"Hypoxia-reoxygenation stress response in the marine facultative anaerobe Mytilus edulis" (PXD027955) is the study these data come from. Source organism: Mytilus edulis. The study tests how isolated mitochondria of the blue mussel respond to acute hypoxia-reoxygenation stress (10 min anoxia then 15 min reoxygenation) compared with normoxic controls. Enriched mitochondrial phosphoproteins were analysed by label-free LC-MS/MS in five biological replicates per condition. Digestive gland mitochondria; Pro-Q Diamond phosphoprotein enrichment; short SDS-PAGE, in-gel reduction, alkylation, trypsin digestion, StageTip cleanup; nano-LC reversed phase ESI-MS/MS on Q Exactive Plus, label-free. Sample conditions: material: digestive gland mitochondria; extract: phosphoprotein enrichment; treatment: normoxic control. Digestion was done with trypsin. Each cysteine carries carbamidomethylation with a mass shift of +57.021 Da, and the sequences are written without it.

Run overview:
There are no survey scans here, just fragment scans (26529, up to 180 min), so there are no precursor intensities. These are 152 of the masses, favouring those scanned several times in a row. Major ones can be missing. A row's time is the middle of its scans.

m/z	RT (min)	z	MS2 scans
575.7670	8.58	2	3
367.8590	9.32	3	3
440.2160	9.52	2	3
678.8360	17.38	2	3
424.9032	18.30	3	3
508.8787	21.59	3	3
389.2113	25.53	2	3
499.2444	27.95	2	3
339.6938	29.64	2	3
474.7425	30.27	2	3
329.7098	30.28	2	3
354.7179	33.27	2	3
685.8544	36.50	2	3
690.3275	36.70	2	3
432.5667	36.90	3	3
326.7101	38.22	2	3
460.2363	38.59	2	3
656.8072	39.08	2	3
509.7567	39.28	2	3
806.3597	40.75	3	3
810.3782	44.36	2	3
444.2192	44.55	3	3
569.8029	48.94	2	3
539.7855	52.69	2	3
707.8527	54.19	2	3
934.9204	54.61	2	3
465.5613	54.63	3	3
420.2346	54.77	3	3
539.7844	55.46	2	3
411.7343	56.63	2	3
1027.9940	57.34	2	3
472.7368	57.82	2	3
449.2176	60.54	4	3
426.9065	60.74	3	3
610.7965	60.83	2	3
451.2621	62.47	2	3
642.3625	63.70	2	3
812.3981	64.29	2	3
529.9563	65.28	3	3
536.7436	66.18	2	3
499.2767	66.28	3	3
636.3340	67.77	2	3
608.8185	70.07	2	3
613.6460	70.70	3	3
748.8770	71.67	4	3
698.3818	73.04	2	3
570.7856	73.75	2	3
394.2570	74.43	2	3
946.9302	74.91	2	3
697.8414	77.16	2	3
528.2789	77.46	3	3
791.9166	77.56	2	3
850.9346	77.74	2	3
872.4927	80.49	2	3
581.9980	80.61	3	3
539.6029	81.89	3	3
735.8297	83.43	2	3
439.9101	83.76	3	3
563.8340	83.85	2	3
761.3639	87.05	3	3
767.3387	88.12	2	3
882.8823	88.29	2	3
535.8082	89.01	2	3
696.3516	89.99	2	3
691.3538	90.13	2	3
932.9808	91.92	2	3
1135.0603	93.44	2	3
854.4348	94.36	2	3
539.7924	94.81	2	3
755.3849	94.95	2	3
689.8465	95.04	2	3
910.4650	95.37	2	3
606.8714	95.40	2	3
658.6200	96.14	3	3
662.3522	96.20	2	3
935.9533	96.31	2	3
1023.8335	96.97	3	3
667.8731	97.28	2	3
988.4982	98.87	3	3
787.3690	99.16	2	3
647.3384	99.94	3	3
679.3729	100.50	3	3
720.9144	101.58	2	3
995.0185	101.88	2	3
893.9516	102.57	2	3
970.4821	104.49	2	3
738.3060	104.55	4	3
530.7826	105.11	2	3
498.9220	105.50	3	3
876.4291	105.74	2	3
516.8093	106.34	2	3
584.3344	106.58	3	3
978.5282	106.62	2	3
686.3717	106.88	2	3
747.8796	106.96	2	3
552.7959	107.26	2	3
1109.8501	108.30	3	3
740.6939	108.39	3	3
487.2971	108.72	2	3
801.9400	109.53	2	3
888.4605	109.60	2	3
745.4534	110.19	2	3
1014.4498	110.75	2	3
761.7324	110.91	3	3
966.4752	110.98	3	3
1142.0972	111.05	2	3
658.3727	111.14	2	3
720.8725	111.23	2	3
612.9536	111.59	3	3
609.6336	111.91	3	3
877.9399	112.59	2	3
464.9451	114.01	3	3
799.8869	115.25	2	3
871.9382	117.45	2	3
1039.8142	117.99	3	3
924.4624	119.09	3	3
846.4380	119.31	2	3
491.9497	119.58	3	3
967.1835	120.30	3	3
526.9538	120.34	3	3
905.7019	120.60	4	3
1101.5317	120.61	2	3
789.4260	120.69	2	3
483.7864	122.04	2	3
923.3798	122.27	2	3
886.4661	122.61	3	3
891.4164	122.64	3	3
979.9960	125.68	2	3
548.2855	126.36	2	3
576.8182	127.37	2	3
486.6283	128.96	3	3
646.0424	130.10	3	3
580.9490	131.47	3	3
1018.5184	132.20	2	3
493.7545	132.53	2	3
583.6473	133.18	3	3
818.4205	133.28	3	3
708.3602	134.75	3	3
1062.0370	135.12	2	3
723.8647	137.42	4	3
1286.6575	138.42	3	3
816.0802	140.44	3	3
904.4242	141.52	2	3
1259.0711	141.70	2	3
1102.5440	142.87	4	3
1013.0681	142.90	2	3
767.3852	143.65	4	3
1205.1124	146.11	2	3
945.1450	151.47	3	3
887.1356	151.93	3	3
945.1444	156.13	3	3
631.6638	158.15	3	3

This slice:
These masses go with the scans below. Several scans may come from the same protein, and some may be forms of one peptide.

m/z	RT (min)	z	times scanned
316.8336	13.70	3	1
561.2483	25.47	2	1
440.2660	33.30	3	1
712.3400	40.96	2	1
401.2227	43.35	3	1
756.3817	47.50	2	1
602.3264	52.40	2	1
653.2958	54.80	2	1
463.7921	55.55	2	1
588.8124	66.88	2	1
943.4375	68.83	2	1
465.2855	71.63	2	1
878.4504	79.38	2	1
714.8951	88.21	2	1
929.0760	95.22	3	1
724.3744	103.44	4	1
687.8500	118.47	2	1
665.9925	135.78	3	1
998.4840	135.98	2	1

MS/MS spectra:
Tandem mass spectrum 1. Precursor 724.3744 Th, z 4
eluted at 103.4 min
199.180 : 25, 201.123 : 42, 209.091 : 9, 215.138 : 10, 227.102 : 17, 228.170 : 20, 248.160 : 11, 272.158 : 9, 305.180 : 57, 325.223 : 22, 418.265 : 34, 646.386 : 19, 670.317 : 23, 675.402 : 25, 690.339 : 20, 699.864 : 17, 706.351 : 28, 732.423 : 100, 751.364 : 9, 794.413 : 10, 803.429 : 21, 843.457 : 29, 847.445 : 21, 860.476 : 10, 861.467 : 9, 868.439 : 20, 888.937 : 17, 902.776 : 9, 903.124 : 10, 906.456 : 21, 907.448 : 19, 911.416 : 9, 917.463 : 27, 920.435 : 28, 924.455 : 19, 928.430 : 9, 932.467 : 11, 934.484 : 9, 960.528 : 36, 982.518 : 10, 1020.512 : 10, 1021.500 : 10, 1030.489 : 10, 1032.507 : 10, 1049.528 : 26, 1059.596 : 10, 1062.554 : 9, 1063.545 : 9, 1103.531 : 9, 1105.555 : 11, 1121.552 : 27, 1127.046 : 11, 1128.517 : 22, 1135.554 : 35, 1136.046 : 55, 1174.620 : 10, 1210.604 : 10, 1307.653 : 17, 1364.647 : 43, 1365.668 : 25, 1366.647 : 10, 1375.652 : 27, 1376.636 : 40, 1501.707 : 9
ID: AVEPVKPIGWTDVHGWTCQGGSLLGTK with an M+1 precursor (confidence 99%)
Source protein: ATP-dependent 6-phosphofructokinase (MEDL_38709, A0A8S3T2K9)
Fragment assignments: y4-NH3++ = 201.12, internal EP-H2O = 209.09, internal EP = 227.10, internal VK = 228.17, y2 = 248.16, a3 = 272.16, y3 = 305.18, internal PVK = 325.22, y4 = 418.27, internal PIGWTD = 670.32, y7 = 675.40, y8 = 732.42, y14++ = 751.36, y9-NH3 = 843.46, y9 = 860.48, y10 = 1020.51, y19++ = 1030.49, b10-H2O = 1059.60, y11-H2O = 1103.53, y11 = 1121.55, y21-NH3++ = 1127.05, y21++ = 1135.55, y21++ isotope = 1136.05, y12 = 1307.65, y13 = 1364.65, b26-NH3++ = 1365.67, y14 = 1501.71

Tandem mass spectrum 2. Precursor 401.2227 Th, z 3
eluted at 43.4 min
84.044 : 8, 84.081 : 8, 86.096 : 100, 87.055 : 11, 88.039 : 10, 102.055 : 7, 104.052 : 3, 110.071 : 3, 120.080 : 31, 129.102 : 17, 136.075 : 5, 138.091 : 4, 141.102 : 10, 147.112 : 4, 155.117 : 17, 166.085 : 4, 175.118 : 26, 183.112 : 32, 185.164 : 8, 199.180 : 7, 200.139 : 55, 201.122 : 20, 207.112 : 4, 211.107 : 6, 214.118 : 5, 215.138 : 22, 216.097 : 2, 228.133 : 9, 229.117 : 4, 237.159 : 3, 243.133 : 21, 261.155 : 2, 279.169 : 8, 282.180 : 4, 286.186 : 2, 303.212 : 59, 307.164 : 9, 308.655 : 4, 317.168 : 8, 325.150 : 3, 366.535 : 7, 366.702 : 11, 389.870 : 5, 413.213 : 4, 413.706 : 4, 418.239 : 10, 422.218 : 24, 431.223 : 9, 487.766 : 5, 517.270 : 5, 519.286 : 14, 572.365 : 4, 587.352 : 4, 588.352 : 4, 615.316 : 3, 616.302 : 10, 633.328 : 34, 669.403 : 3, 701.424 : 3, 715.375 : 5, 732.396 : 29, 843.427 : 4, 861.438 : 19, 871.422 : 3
ID: NLIEVNTDKR (confidence 99%)
Source protein: SQOR (MEDL_41489, A0A8S3T3V0)
Fragment assignments: immonium E-H2O = 84.04, immonium K-NH3 = 84.08, immonium L/I = 86.10, a1 = 87.06, immonium D = 88.04, immonium E = 102.06, y1 = 175.12, a2 = 200.14, internal EV-CO = 201.12, b2-NH3 = 211.11, internal VN = 214.12, internal IE-CO = 215.14, internal NT = 216.10, b2 = 228.13, internal EV = 229.12, internal IE = 243.13, y2-NH3 = 286.19, y2 = 303.21, y5-NH3++ = 308.66, y5++ = 317.17, y6++ = 366.70, y3 = 418.24, y7-H2O++ = 422.22, y7++ = 431.22, y8++ = 487.77, y4 = 519.29, y5-H2O = 615.32, y5-NH3 = 616.30, y5 = 633.33, y6-NH3 = 715.38, y6 = 732.40, y7-H2O = 843.43, y7 = 861.44

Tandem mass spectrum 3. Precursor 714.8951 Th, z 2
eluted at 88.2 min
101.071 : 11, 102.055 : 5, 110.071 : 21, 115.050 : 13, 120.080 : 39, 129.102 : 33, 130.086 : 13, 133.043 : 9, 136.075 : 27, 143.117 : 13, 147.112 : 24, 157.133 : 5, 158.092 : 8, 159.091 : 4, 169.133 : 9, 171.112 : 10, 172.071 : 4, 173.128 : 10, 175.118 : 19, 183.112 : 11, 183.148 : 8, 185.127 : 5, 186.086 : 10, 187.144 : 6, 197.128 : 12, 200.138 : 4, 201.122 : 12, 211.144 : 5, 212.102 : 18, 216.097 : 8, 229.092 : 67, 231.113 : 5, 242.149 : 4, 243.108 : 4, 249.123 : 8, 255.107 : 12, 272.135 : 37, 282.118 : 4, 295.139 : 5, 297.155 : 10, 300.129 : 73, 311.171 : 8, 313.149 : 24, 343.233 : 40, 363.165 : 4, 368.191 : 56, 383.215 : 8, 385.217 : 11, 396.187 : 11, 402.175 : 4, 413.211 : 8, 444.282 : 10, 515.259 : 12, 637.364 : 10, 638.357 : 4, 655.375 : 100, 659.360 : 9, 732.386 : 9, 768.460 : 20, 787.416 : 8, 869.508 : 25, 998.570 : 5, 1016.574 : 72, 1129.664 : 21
ID: GGNAIFTLPNTPVK (confidence 99%)
Source protein: a variant or close relative of SQOR (MEDL_41489, A0A8S3T3V0)
Fragment assignments: b2 = 115.05, immonium F = 120.08, y1-H2O = 129.10, y1-NH3 = 130.09, y1 = 147.11, internal AI-CO = 157.13, internal NA-CO = 158.09, internal PV-CO = 169.13, internal GN = 172.07, internal LP-CO = 183.15, internal AI = 185.13, internal NA = 186.09, internal PV = 197.13, internal LP = 211.14, internal PN = 212.10, internal NT = 216.10, b3 = 229.09, internal FT-H2O = 231.11, internal GNA = 243.11, internal FT = 249.12, a4 = 272.14, b4-H2O = 282.12, internal PNT-H2O = 295.14, b4 = 300.13, internal PNT = 313.15, y3 = 343.23, a5 = 385.22, b5-NH3 = 396.19, b5 = 413.21, y4 = 444.28, y6-H2O = 637.36, y6 = 655.38, y7 = 768.46, y8 = 869.51, y9-H2O = 998.57, y9 = 1016.57, y10 = 1129.66

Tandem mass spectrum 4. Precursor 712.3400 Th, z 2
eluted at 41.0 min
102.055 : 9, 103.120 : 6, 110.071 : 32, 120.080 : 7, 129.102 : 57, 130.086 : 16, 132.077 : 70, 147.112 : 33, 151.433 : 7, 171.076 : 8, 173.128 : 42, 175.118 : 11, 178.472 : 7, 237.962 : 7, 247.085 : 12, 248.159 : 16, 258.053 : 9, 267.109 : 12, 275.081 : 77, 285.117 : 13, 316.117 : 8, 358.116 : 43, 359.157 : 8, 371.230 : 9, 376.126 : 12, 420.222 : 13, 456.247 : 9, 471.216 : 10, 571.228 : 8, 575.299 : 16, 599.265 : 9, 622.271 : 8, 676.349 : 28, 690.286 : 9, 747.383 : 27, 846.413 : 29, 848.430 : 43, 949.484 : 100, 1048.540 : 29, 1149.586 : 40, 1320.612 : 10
ID: NCTVTTATGEEIK (confidence 99%)
Source protein: SQOR (MEDL_41489, A0A8S3T3V0)
Fragment assignments: immonium E = 102.06, y1-H2O = 129.10, y1-NH3 = 130.09, y1 = 147.11, a2 = 247.09, b2-NH3 = 258.05, b2 = 275.08, b3-H2O = 358.12, internal ATGE = 359.16, y3-H2O = 371.23, b3 = 376.13, y5 = 575.30, y6 = 676.35, y7 = 747.38, y8 = 848.43, y9 = 949.48, y10 = 1048.54, y11 = 1149.59

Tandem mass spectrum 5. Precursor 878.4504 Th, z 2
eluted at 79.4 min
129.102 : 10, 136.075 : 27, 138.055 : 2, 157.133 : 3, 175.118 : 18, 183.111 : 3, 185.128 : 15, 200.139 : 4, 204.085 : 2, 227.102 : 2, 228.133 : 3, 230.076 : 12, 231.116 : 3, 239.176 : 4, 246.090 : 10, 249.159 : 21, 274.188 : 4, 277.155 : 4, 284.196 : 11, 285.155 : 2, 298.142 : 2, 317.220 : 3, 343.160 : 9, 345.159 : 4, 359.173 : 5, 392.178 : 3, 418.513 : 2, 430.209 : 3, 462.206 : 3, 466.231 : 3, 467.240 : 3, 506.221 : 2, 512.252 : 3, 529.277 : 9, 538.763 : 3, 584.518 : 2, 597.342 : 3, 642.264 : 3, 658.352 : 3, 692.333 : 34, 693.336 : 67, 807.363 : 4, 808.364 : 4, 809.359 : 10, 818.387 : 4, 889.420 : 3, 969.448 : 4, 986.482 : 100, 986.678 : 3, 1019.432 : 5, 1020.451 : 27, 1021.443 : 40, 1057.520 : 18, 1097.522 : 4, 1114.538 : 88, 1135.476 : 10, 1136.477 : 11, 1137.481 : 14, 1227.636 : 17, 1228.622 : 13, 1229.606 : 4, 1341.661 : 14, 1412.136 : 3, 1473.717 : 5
ID: LAVMNIGAPACGANAAVR (confidence 99%)
Source protein: ATP-dependent 6-phosphofructokinase (MEDL_38709, A0A8S3T2K9)
Fragment assignments: a2 = 157.13, y1 = 175.12, b2 = 185.13, internal NI-CO = 200.14, internal NI = 228.13, internal VM = 231.12, internal MN = 246.09, y2 = 274.19, b3 = 284.20, internal NIG = 285.16, internal VMN = 345.16, internal MNI = 359.17, b5-NH3 = 512.25, b5 = 529.28, y7 = 658.35, y8 = 818.39, y9 = 889.42, y10-NH3 = 969.45, y10 = 986.48, y11 = 1057.52, y12-NH3 = 1097.52, y12 = 1114.54, y13 = 1227.64, y14 = 1341.66
Probable second peptide in the scan: YIDNIDPDDPEYQR/2 at m/z 876.89, with b2 = 277.16, b3 = 392.18, b4 = 506.22, y5 = 692.33, y6 = 807.36, y8 = 1019.43

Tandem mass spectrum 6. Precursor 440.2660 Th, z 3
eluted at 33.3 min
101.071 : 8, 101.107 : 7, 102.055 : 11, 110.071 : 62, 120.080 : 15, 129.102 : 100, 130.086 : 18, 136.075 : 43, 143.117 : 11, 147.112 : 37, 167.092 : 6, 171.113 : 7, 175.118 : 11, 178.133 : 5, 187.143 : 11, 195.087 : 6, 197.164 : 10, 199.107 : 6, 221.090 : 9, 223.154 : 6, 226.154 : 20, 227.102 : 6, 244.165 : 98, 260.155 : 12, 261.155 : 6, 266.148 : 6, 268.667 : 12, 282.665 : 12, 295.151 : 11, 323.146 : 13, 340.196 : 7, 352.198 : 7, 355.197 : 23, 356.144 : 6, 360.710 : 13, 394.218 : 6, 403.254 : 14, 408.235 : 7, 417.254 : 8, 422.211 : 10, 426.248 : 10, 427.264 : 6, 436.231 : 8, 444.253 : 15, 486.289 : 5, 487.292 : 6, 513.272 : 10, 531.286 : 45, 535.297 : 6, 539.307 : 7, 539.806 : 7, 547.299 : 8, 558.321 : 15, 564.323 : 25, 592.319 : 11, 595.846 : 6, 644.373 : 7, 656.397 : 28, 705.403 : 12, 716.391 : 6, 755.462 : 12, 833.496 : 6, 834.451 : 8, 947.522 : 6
ID: KLGAGHVGIIEPK (confidence 99%)
Source protein: SQOR (MEDL_41489, A0A8S3T3V0)
Fragment assignments: a1 = 101.11, immonium E = 102.06, immonium H = 110.07, y1-H2O = 129.10, y1-NH3 = 130.09, internal LG-CO = 143.12, y1 = 147.11, internal GH-CO = 167.09, internal LG = 171.11, internal GH = 195.09, internal EP-CO = 199.11, y2-H2O = 226.15, internal EP = 227.10, y2 = 244.17, b6++ = 282.67, internal GAGH = 323.15, b8-NH3++ = 352.20, y3-H2O = 355.20, b8++ = 360.71, b9++ = 417.25, b5 = 427.26, y4 = 486.29, y11++ = 539.31, y11++ isotope = 539.81, b6-NH3 = 547.30, b6 = 564.32, y12++ = 595.85, y6 = 656.40, y7 = 755.46, b9 = 833.50

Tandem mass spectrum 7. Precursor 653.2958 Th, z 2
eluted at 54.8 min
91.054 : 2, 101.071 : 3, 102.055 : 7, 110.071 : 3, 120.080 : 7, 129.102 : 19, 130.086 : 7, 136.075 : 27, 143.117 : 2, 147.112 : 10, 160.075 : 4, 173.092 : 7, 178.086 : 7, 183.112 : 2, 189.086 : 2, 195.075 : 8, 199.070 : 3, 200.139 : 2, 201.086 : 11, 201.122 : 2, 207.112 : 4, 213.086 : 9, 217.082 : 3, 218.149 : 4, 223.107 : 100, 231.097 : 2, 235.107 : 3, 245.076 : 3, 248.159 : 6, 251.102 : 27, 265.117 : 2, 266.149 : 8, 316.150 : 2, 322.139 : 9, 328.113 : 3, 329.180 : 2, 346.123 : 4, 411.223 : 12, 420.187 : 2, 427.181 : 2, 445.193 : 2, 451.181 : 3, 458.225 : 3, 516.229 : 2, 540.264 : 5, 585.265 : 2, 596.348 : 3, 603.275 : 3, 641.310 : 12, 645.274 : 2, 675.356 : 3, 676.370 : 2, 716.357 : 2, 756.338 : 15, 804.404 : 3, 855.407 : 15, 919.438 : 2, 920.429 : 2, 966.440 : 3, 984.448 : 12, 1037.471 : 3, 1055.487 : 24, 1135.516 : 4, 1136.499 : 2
ID: no confident match

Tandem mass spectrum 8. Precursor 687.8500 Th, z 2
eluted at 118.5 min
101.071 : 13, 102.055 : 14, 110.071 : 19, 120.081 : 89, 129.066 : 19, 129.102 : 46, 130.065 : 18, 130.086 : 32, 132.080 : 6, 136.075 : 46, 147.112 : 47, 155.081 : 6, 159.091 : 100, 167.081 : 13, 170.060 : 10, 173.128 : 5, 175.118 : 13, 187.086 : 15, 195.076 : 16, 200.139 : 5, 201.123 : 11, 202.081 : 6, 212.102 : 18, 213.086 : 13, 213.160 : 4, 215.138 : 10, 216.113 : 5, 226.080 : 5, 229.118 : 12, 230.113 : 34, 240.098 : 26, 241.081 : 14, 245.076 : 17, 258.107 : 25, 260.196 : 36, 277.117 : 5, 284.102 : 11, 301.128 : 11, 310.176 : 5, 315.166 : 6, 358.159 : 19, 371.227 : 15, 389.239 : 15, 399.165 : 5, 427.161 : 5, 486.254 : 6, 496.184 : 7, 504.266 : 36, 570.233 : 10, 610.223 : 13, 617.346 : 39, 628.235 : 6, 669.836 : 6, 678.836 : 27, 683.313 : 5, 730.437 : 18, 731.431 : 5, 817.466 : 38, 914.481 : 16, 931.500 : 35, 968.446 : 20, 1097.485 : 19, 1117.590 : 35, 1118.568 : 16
ID: QEWNSLLDELK (confidence 99%)
Source protein: ATP-dependent 6-phosphofructokinase (MEDL_38709, A0A8S3T2K9)
Fragment assignments: a1 = 101.07, immonium E = 102.06, y1-H2O = 129.10, y1-NH3 = 130.09, y1 = 147.11, immonium W = 159.09, internal SL-CO = 173.13, internal SL = 201.12, internal NS = 202.08, internal LD = 229.12, a2 = 230.11, b2-H2O = 240.10, b2-NH3 = 241.08, internal DE = 245.08, b2 = 258.11, y2 = 260.20, internal WN = 301.13, internal NSL = 315.17, internal LDE = 358.16, y3-H2O = 371.23, y3 = 389.24, b3-NH3 = 427.16, y4-H2O = 486.25, y4 = 504.27, y5 = 617.35, b5-NH3 = 628.24, precursor-H2O++ = 678.84, y6 = 730.44, y7 = 817.47, y8-NH3 = 914.48, y8 = 931.50, b8-H2O = 968.45, b9-H2O = 1097.49, y9 = 1117.59

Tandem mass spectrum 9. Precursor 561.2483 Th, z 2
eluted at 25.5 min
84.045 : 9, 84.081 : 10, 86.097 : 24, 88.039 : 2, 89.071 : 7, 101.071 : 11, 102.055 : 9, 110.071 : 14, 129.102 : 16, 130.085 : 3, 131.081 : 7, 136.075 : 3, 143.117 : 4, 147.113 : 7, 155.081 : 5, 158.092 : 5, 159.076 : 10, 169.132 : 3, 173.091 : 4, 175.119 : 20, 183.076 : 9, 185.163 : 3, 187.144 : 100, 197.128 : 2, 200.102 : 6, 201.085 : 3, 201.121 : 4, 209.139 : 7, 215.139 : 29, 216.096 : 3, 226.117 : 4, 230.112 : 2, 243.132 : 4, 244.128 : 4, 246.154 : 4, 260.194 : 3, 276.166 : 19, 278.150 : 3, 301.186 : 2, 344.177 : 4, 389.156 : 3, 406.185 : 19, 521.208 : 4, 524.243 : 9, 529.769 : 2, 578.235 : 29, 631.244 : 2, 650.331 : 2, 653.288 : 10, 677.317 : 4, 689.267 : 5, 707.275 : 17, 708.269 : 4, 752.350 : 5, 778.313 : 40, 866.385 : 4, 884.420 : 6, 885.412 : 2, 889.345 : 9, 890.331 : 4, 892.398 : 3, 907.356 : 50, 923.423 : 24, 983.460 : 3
ID: TLEAEGDCAR (confidence 99%)
Source protein: Uncharacterized protein (MEDL_59318, A0A8S3UM90)
Fragment assignments: immonium E-H2O = 84.05, immonium L/I = 86.10, immonium D = 88.04, immonium E = 102.06, y1-NH3 = 158.09, internal EA-CO = 173.09, y1 = 175.12, internal EA-H2O = 183.08, a2 = 187.14, b2-H2O = 197.13, internal EA = 201.09, b2 = 215.14, internal LE = 243.13, y2 = 246.15, b3 = 344.18, y3-NH3 = 389.16, y3 = 406.19, y4 = 521.21, y5 = 578.24, y6-H2O = 689.27, y6 = 707.28, y7 = 778.31, y8-H2O = 889.35, y8-NH3 = 890.33, y8 = 907.36

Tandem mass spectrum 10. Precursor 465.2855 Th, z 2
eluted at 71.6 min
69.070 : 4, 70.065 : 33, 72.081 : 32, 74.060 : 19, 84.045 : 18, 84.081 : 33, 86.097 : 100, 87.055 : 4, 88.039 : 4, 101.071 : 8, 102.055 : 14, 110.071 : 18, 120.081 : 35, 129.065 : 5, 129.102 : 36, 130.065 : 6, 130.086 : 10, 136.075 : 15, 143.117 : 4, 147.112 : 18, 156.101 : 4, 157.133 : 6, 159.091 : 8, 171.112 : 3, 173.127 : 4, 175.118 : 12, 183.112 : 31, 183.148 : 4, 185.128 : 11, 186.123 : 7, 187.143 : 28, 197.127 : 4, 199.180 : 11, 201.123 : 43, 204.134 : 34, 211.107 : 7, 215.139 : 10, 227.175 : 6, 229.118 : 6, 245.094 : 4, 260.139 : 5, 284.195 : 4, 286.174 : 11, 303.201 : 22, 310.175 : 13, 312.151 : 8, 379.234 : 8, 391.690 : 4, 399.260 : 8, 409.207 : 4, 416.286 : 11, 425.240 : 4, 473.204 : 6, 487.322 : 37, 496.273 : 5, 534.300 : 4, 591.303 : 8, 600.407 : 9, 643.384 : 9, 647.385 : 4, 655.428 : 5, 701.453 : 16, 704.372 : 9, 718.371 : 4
ID: EVTIALVGK (confidence 99%)
Source protein: CTP synthase (glutamine hydrolyzing) (MEDL_61482, A0A8S3UUJ9)
Fragment assignments: immonium V = 72.08, immonium T = 74.06, immonium E-H2O = 84.05, immonium K-NH3 = 84.08, immonium L/I = 86.10, a1 = 102.06, y1-H2O = 129.10, y1-NH3 = 130.09, y1 = 147.11, internal IA-CO = 157.13, internal IA = 185.13, y2-H2O = 186.12, internal TI-CO = 187.14, internal TI-H2O = 197.13, a2 = 201.12, y2 = 204.13, b2-H2O = 211.11, internal TI = 215.14, b2 = 229.12, internal ALV = 284.20, y3-NH3 = 286.17, y3 = 303.20, b3-H2O = 312.15, y4-NH3 = 399.26, y4 = 416.29, b4-H2O = 425.24, y5 = 487.32, b5-H2O = 496.27, y6 = 600.41, y7 = 701.45

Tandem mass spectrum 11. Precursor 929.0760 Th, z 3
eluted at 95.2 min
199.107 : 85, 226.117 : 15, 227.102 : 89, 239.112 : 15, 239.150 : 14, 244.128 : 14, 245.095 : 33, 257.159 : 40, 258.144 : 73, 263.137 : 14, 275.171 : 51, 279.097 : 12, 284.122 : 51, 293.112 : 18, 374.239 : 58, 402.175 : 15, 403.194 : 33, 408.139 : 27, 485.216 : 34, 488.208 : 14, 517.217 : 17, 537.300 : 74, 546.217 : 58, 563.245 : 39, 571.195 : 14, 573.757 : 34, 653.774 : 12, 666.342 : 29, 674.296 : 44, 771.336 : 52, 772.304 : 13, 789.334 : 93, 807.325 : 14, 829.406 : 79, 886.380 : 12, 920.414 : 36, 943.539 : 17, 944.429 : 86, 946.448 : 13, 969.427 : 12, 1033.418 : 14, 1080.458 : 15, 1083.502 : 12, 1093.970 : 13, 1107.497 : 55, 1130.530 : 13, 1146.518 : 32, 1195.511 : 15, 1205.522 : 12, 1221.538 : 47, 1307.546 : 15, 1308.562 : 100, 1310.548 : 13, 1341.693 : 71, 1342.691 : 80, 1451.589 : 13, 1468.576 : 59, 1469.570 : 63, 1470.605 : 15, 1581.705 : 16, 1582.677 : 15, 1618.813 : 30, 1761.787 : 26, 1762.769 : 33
ID: GLPEGFDKDPM[Oxidation]LCSNYDYEYVQK with an M+1 precursor (confidence 98%)
Source protein: SQOR (MEDL_41489, A0A8S3T3V0)
Fragment assignments: y2-H2O = 257.16, y2-NH3 = 258.14, y2 = 275.17, internal PEG = 284.12, y3 = 374.24, internal DYE = 408.14, y4 = 537.30, internal PEGFD = 546.22, y5 = 666.34, y6 = 829.41, y7 = 944.43, y8 = 1107.50, y9 = 1221.54, y21++ = 1307.55, y10 = 1308.56, b22-H2O++ = 1310.55, y11-NH3 = 1451.59, y11 = 1468.58, y11 isotope = 1469.57, y12 = 1581.71

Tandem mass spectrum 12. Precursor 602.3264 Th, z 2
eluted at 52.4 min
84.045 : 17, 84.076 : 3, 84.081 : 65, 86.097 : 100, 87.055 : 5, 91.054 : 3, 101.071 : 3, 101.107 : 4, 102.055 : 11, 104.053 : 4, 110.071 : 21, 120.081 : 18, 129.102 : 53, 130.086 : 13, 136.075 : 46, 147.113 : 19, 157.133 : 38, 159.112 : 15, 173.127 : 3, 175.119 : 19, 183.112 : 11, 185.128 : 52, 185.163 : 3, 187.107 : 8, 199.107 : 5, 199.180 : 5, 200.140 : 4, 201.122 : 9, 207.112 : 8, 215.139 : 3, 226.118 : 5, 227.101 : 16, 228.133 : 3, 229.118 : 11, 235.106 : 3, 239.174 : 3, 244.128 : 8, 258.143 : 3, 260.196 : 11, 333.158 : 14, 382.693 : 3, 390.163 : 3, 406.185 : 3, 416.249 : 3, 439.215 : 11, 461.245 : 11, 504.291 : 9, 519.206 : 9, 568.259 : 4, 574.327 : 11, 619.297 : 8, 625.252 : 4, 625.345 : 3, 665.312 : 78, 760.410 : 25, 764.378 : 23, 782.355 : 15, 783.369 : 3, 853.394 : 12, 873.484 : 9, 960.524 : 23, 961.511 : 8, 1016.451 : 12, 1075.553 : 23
ID: KDSIWIQTGR (confidence 99%)
Source protein: ATP-dependent 6-phosphofructokinase (MEDL_38709, A0A8S3T2K9)
Fragment assignments: immonium Q-NH3 = 84.05, immonium K-NH3 = 84.08, immonium L/I = 86.10, immonium Q = 101.07, a1 = 101.11, y1 = 175.12, b2-H2O = 226.12, b2-NH3 = 227.10, b2 = 244.13, y4 = 461.25, y5 = 574.33, y6 = 760.41, y7 = 873.48, y8 = 960.52, y9 = 1075.55

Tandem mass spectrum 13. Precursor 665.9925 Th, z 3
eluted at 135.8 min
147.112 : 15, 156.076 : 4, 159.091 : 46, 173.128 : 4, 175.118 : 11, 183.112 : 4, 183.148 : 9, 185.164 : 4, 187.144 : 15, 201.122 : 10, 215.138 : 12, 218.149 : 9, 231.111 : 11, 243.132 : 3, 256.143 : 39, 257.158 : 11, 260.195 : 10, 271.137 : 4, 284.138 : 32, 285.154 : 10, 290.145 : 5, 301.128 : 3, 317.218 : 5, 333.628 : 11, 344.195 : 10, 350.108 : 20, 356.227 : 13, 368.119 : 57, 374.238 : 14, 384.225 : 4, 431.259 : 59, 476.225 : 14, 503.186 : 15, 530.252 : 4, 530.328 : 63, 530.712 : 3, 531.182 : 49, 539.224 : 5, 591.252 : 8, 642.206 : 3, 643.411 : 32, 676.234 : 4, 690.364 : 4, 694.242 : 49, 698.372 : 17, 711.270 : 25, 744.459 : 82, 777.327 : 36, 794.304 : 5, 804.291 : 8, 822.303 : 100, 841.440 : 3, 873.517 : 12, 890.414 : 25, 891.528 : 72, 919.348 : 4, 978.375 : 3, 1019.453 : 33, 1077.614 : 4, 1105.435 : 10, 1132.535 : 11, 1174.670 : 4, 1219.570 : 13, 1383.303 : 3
ID: DDHYYQPWFTLVGGGIK (confidence 99%)
Source protein: SQOR (MEDL_41489, A0A8S3T3V0)
Fragment assignments: y1 = 147.11, immonium W = 159.09, internal TL-CO = 187.14, internal TL = 215.14, internal PW-CO = 256.14, y2 = 260.20, internal VGGG = 271.14, internal PW = 284.14, internal GGGI = 285.15, internal HY = 301.13, y3 = 317.22, b3-H2O = 350.11, y4-H2O = 356.23, b3 = 368.12, y4 = 374.24, y5 = 431.26, a4 = 503.19, y6 = 530.33, b4 = 531.18, y7 = 643.41, b5-H2O = 676.23, b5 = 694.24, y8 = 744.46, a6 = 794.30, b6-H2O = 804.29, b6 = 822.30, y9-H2O = 873.52, y9 = 891.53, b7 = 919.35, y10 = 1077.61, b8 = 1105.44, y11 = 1174.67

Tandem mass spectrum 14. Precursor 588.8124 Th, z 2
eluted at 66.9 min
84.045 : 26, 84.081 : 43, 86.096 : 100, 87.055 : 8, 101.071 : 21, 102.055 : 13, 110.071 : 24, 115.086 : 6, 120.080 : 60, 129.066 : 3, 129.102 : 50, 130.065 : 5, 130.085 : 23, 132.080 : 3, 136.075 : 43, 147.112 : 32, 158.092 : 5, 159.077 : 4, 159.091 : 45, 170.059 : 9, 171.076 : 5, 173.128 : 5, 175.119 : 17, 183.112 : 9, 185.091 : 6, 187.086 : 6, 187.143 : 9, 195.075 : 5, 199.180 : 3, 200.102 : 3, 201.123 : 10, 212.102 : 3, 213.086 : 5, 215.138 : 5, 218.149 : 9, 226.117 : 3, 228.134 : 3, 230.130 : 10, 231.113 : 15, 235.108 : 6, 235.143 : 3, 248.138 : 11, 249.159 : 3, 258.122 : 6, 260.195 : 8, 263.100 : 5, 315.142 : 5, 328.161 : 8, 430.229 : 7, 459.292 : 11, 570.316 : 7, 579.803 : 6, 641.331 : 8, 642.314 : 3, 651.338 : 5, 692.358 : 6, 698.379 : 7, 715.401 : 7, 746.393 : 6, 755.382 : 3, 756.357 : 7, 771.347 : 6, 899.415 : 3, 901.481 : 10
ID: QFWQQAQIK (confidence 99%)
Source protein: Alpha-N-acetylglucosaminidase (MEDL_24059, A0A8S3RKQ3)
Fragment assignments: immonium Q-NH3 = 84.05, immonium K-NH3 = 84.08, immonium L/I = 86.10, a1 = 101.07, immonium F = 120.08, y1-H2O = 129.10, y1-NH3 = 130.09, y1 = 147.11, immonium W = 159.09, internal QA = 200.10, a2 = 248.14, b2-H2O = 258.12, y2 = 260.20, internal WQ = 315.14, internal QQA = 328.16, y4 = 459.29, y5-NH3 = 570.32, precursor-H2O++ = 579.80, y6-NH3 = 698.38, y6 = 715.40, b6-H2O = 771.35, b7-H2O = 899.42, y7 = 901.48

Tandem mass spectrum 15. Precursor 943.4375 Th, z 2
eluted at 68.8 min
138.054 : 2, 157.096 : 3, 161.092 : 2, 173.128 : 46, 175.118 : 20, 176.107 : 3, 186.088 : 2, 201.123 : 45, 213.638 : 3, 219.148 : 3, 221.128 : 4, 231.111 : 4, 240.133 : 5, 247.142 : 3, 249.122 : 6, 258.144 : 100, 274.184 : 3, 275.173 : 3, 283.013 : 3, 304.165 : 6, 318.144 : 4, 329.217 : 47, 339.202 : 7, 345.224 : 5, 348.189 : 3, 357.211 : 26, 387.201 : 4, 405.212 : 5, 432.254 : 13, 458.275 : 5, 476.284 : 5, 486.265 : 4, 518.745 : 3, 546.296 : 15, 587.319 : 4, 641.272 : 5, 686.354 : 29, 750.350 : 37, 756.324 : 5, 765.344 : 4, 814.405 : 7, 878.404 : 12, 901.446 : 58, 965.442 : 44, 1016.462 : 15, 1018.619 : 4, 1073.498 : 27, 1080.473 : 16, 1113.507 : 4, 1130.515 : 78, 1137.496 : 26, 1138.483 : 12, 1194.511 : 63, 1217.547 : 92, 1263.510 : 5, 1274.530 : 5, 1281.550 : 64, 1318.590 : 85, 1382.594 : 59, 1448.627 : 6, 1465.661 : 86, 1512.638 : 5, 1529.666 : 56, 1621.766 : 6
ID: SLGVFTSGGDSQGM[Oxidation]NSAVR (confidence 99%)
Source protein: a variant or close relative of ATP-dependent 6-phosphofructokinase (MEDL_38709, A0A8S3T2K9)
Fragment assignments: internal GV = 157.10, a2 = 173.13, y1 = 175.12, internal QG = 186.09, b2 = 201.12, internal VF-CO = 219.15, internal FT-CO = 221.13, internal FT-H2O = 231.11, b3-H2O = 240.13, internal VF = 247.14, internal FT = 249.12, b3 = 258.14, y2 = 274.18, internal GVF = 304.17, a4 = 329.22, b4-H2O = 339.20, y3 = 345.22, internal VFT = 348.19, b4 = 357.21, internal GVFT = 405.21, y4 = 432.25, b5-H2O = 486.27, y5 = 546.30, b6-H2O = 587.32, y13++ = 641.27, y7-CH4SO = 686.35, y7 = 750.35, y15-H2O++ = 756.32, y15++ = 765.34, y8 = 878.40, y9-CH4SO = 901.45, y9 = 965.44, y11-CH4SO = 1073.50, y10 = 1080.47, y12-CH4SO = 1130.52, y11 = 1137.50, y12 = 1194.51, y13-CH4SO = 1217.55, y13 = 1281.55, y14-CH4SO = 1318.59, y14 = 1382.59, y15-CH4SO = 1465.66, y15-NH3 = 1512.64, y15 = 1529.67

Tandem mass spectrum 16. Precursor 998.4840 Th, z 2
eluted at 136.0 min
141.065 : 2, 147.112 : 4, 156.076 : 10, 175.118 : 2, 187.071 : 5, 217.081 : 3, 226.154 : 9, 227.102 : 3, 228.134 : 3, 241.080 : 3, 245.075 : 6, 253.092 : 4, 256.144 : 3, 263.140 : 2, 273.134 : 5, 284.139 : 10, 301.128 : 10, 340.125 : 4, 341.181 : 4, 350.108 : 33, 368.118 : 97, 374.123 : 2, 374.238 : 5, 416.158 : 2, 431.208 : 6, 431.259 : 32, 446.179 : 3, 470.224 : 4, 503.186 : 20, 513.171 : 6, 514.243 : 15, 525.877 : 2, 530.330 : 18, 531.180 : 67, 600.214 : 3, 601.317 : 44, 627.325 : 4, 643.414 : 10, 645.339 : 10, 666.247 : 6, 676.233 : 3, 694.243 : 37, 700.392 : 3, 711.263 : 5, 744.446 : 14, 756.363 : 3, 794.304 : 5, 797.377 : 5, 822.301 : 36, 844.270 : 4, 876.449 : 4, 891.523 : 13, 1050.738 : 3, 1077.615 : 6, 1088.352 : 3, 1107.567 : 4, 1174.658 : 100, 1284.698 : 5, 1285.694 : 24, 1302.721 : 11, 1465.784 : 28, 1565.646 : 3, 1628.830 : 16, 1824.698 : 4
The same neutral mass as scan 13, in a different charge state and at about the same time. Recurring here: scan 13's y1, y4, y5, y6, y7, y9, y10 and y11.
ID: DDHYYQPWFTLVGGGIK (confidence 99%)
Source protein: SQOR (MEDL_41489, A0A8S3T3V0)
Fragment assignments: y1 = 147.11, internal GGI = 228.13, internal DH = 253.09, internal PW-CO = 256.14, internal HY-CO = 273.13, internal PW = 284.14, internal HY = 301.13, a3 = 340.13, b3-H2O = 350.11, b3 = 368.12, y4 = 374.24, internal PWF = 431.21, y5 = 431.26, a4 = 503.19, b4-H2O = 513.17, y6 = 530.33, b4 = 531.18, y7 = 643.41, internal PWFTL = 645.34, a5 = 666.25, b5-H2O = 676.23, b5 = 694.24, a6 = 794.30, b6 = 822.30, y9 = 891.52, y10 = 1077.62, y11 = 1174.66, y12-H2O = 1284.70, y12-NH3 = 1285.69, y12 = 1302.72, y13 = 1465.78, y14 = 1628.83

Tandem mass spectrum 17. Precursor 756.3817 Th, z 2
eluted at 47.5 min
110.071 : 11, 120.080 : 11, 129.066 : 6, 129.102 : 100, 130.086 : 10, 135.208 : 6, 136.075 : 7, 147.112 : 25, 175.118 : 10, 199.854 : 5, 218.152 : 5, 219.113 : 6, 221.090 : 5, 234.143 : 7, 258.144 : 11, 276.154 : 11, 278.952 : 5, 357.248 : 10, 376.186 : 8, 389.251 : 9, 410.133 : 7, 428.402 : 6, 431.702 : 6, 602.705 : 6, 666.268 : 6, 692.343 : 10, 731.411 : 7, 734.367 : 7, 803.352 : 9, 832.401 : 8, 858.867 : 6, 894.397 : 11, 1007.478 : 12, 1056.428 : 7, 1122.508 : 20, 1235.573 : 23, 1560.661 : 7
ID: KFLDLCSQKDEK with an M+1 precursor (confidence 99%)
Source protein: HSPA4 (MEDL_46822, A0A8S3TWM3)
Fragment assignments: immonium F = 120.08, y1-H2O = 129.10, y1-NH3 = 130.09, y1 = 147.11, y2-H2O = 258.14, y2 = 276.15, internal FLD = 376.19, b3 = 389.25, y6 = 734.37, y7 = 894.40, y8 = 1007.48, y9 = 1122.51, y10 = 1235.57

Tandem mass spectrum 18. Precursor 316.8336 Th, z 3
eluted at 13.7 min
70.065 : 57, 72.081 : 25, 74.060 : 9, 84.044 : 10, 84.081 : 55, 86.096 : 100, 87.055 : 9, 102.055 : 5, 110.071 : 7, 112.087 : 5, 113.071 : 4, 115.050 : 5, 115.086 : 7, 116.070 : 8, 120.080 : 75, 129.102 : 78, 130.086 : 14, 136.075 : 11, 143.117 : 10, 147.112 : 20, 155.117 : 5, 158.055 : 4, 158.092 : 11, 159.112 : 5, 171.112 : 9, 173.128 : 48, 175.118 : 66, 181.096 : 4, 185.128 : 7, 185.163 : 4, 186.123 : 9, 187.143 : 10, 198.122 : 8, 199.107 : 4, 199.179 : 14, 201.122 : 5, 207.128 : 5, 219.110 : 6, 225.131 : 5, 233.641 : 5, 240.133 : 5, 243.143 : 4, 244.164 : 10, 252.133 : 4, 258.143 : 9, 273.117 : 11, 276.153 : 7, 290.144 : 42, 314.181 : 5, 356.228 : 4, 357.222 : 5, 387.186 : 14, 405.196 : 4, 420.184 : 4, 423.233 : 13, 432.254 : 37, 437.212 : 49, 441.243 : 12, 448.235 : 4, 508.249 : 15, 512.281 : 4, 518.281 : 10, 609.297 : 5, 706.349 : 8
ID: GGKPTAFDR (confidence 99%)
Source protein: ATP-dependent 6-phosphofructokinase (MEDL_38709, A0A8S3T2K9)
Fragment assignments: immonium P = 70.07, immonium T = 74.06, immonium K-NH3 = 84.08, a2 = 87.06, immonium R-NH3 = 112.09, b3-H2O++ = 113.07, b2 = 115.05, immonium F = 120.08, y1-NH3 = 158.09, y1 = 175.12, y3++ = 219.11, b3-H2O = 225.13, b3 = 243.14, y2-NH3 = 273.12, y2 = 290.14, y3-NH3 = 420.18, b5-H2O = 423.23, y3 = 437.21, b5 = 441.24, y4 = 508.25, b6 = 512.28, y5 = 609.30, y6 = 706.35

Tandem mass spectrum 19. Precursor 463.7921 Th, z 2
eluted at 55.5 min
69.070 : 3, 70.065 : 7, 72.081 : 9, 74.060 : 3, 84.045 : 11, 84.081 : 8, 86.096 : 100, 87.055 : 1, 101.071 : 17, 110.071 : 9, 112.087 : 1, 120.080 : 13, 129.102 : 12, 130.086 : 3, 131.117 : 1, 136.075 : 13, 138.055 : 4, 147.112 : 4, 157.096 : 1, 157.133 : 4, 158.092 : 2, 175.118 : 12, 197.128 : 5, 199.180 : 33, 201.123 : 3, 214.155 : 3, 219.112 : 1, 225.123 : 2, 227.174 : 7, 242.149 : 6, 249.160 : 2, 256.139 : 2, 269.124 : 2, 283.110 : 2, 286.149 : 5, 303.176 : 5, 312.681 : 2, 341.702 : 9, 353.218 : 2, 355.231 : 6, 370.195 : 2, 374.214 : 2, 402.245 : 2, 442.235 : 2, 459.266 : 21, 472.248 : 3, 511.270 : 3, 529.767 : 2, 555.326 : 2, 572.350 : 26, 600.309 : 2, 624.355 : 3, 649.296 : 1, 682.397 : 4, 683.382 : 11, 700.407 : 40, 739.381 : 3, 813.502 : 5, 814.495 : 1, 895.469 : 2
ID: IIQLGVQR (confidence 99%)
Source protein: ATP-dependent 6-phosphofructokinase (MEDL_38709, A0A8S3T2K9)
Fragment assignments: immonium V = 72.08, immonium Q-NH3 = 84.05, immonium L/I = 86.10, immonium Q = 101.07, immonium R-NH3 = 112.09, internal GV-CO = 129.10, internal GV = 157.10, y1-NH3 = 158.09, y1 = 175.12, a2 = 199.18, internal IQ-CO = 214.16, b2 = 227.17, internal IQ = 242.15, y2-NH3 = 286.15, y2 = 303.18, b3 = 355.23, y3 = 402.25, y4-NH3 = 442.24, y4 = 459.27, y5-NH3 = 555.33, y5 = 572.35, y6-NH3 = 683.38, y6 = 700.41

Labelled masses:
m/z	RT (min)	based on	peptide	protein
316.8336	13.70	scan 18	GGKPTAFDR	ATP-dependent 6-phosphofructokinase (A0A8S3T2K9)
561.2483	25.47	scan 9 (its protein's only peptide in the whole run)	TLEAEGDCAR	Uncharacterized protein (A0A8S3UM90) (rests on one peptide)
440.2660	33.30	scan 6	KLGAGHVGIIEPK	SQOR (A0A8S3T3V0)
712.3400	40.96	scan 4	NCTVTTATGEEIK	SQOR (A0A8S3T3V0)
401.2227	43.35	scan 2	NLIEVNTDKR	SQOR (A0A8S3T3V0)
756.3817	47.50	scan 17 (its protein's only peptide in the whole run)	KFLDLCSQKDEK with an M+1 precursor	HSPA4 (A0A8S3TWM3) (rests on one peptide)
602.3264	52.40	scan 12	KDSIWIQTGR	ATP-dependent 6-phosphofructokinase (A0A8S3T2K9)
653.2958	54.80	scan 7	unknown	-
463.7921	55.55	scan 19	IIQLGVQR	ATP-dependent 6-phosphofructokinase (A0A8S3T2K9)
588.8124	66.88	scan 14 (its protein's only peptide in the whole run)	QFWQQAQIK	Alpha-N-acetylglucosaminidase (A0A8S3RKQ3) (rests on one peptide)
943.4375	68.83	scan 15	SLGVFTSGGDSQGM[Oxidation]NSAVR	a variant or close relative of ATP-dependent 6-phosphofructokinase (A0A8S3T2K9)
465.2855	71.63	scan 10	EVTIALVGK	CTP synthase (glutamine hydrolyzing) (A0A8S3UUJ9)
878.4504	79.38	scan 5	LAVMNIGAPACGANAAVR	ATP-dependent 6-phosphofructokinase (A0A8S3T2K9)
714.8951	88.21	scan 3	GGNAIFTLPNTPVK	a variant or close relative of SQOR (A0A8S3T3V0)
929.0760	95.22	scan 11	GLPEGFDKDPM[Oxidation]LCSNYDYEYVQK with an M+1 precursor	SQOR (A0A8S3T3V0)
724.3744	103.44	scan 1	AVEPVKPIGWTDVHGWTCQGGSLLGTK with an M+1 precursor	ATP-dependent 6-phosphofructokinase (A0A8S3T2K9)
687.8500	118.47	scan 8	QEWNSLLDELK	ATP-dependent 6-phosphofructokinase (A0A8S3T2K9)
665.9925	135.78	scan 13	DDHYYQPWFTLVGGGIK	SQOR (A0A8S3T3V0)
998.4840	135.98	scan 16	DDHYYQPWFTLVGGGIK	SQOR (A0A8S3T3V0)

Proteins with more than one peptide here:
- Scans 1, 5, 8, 12, 15, 18 and 19: 7 peptides of ATP-dependent 6-phosphofructokinase (MEDL_38709, A0A8S3T2K9) or of its close relatives.
- Scans 2, 3, 4, 6, 11, 13 and 16: 6 peptides of SQOR (MEDL_41489, A0A8S3T3V0) or of its close relatives.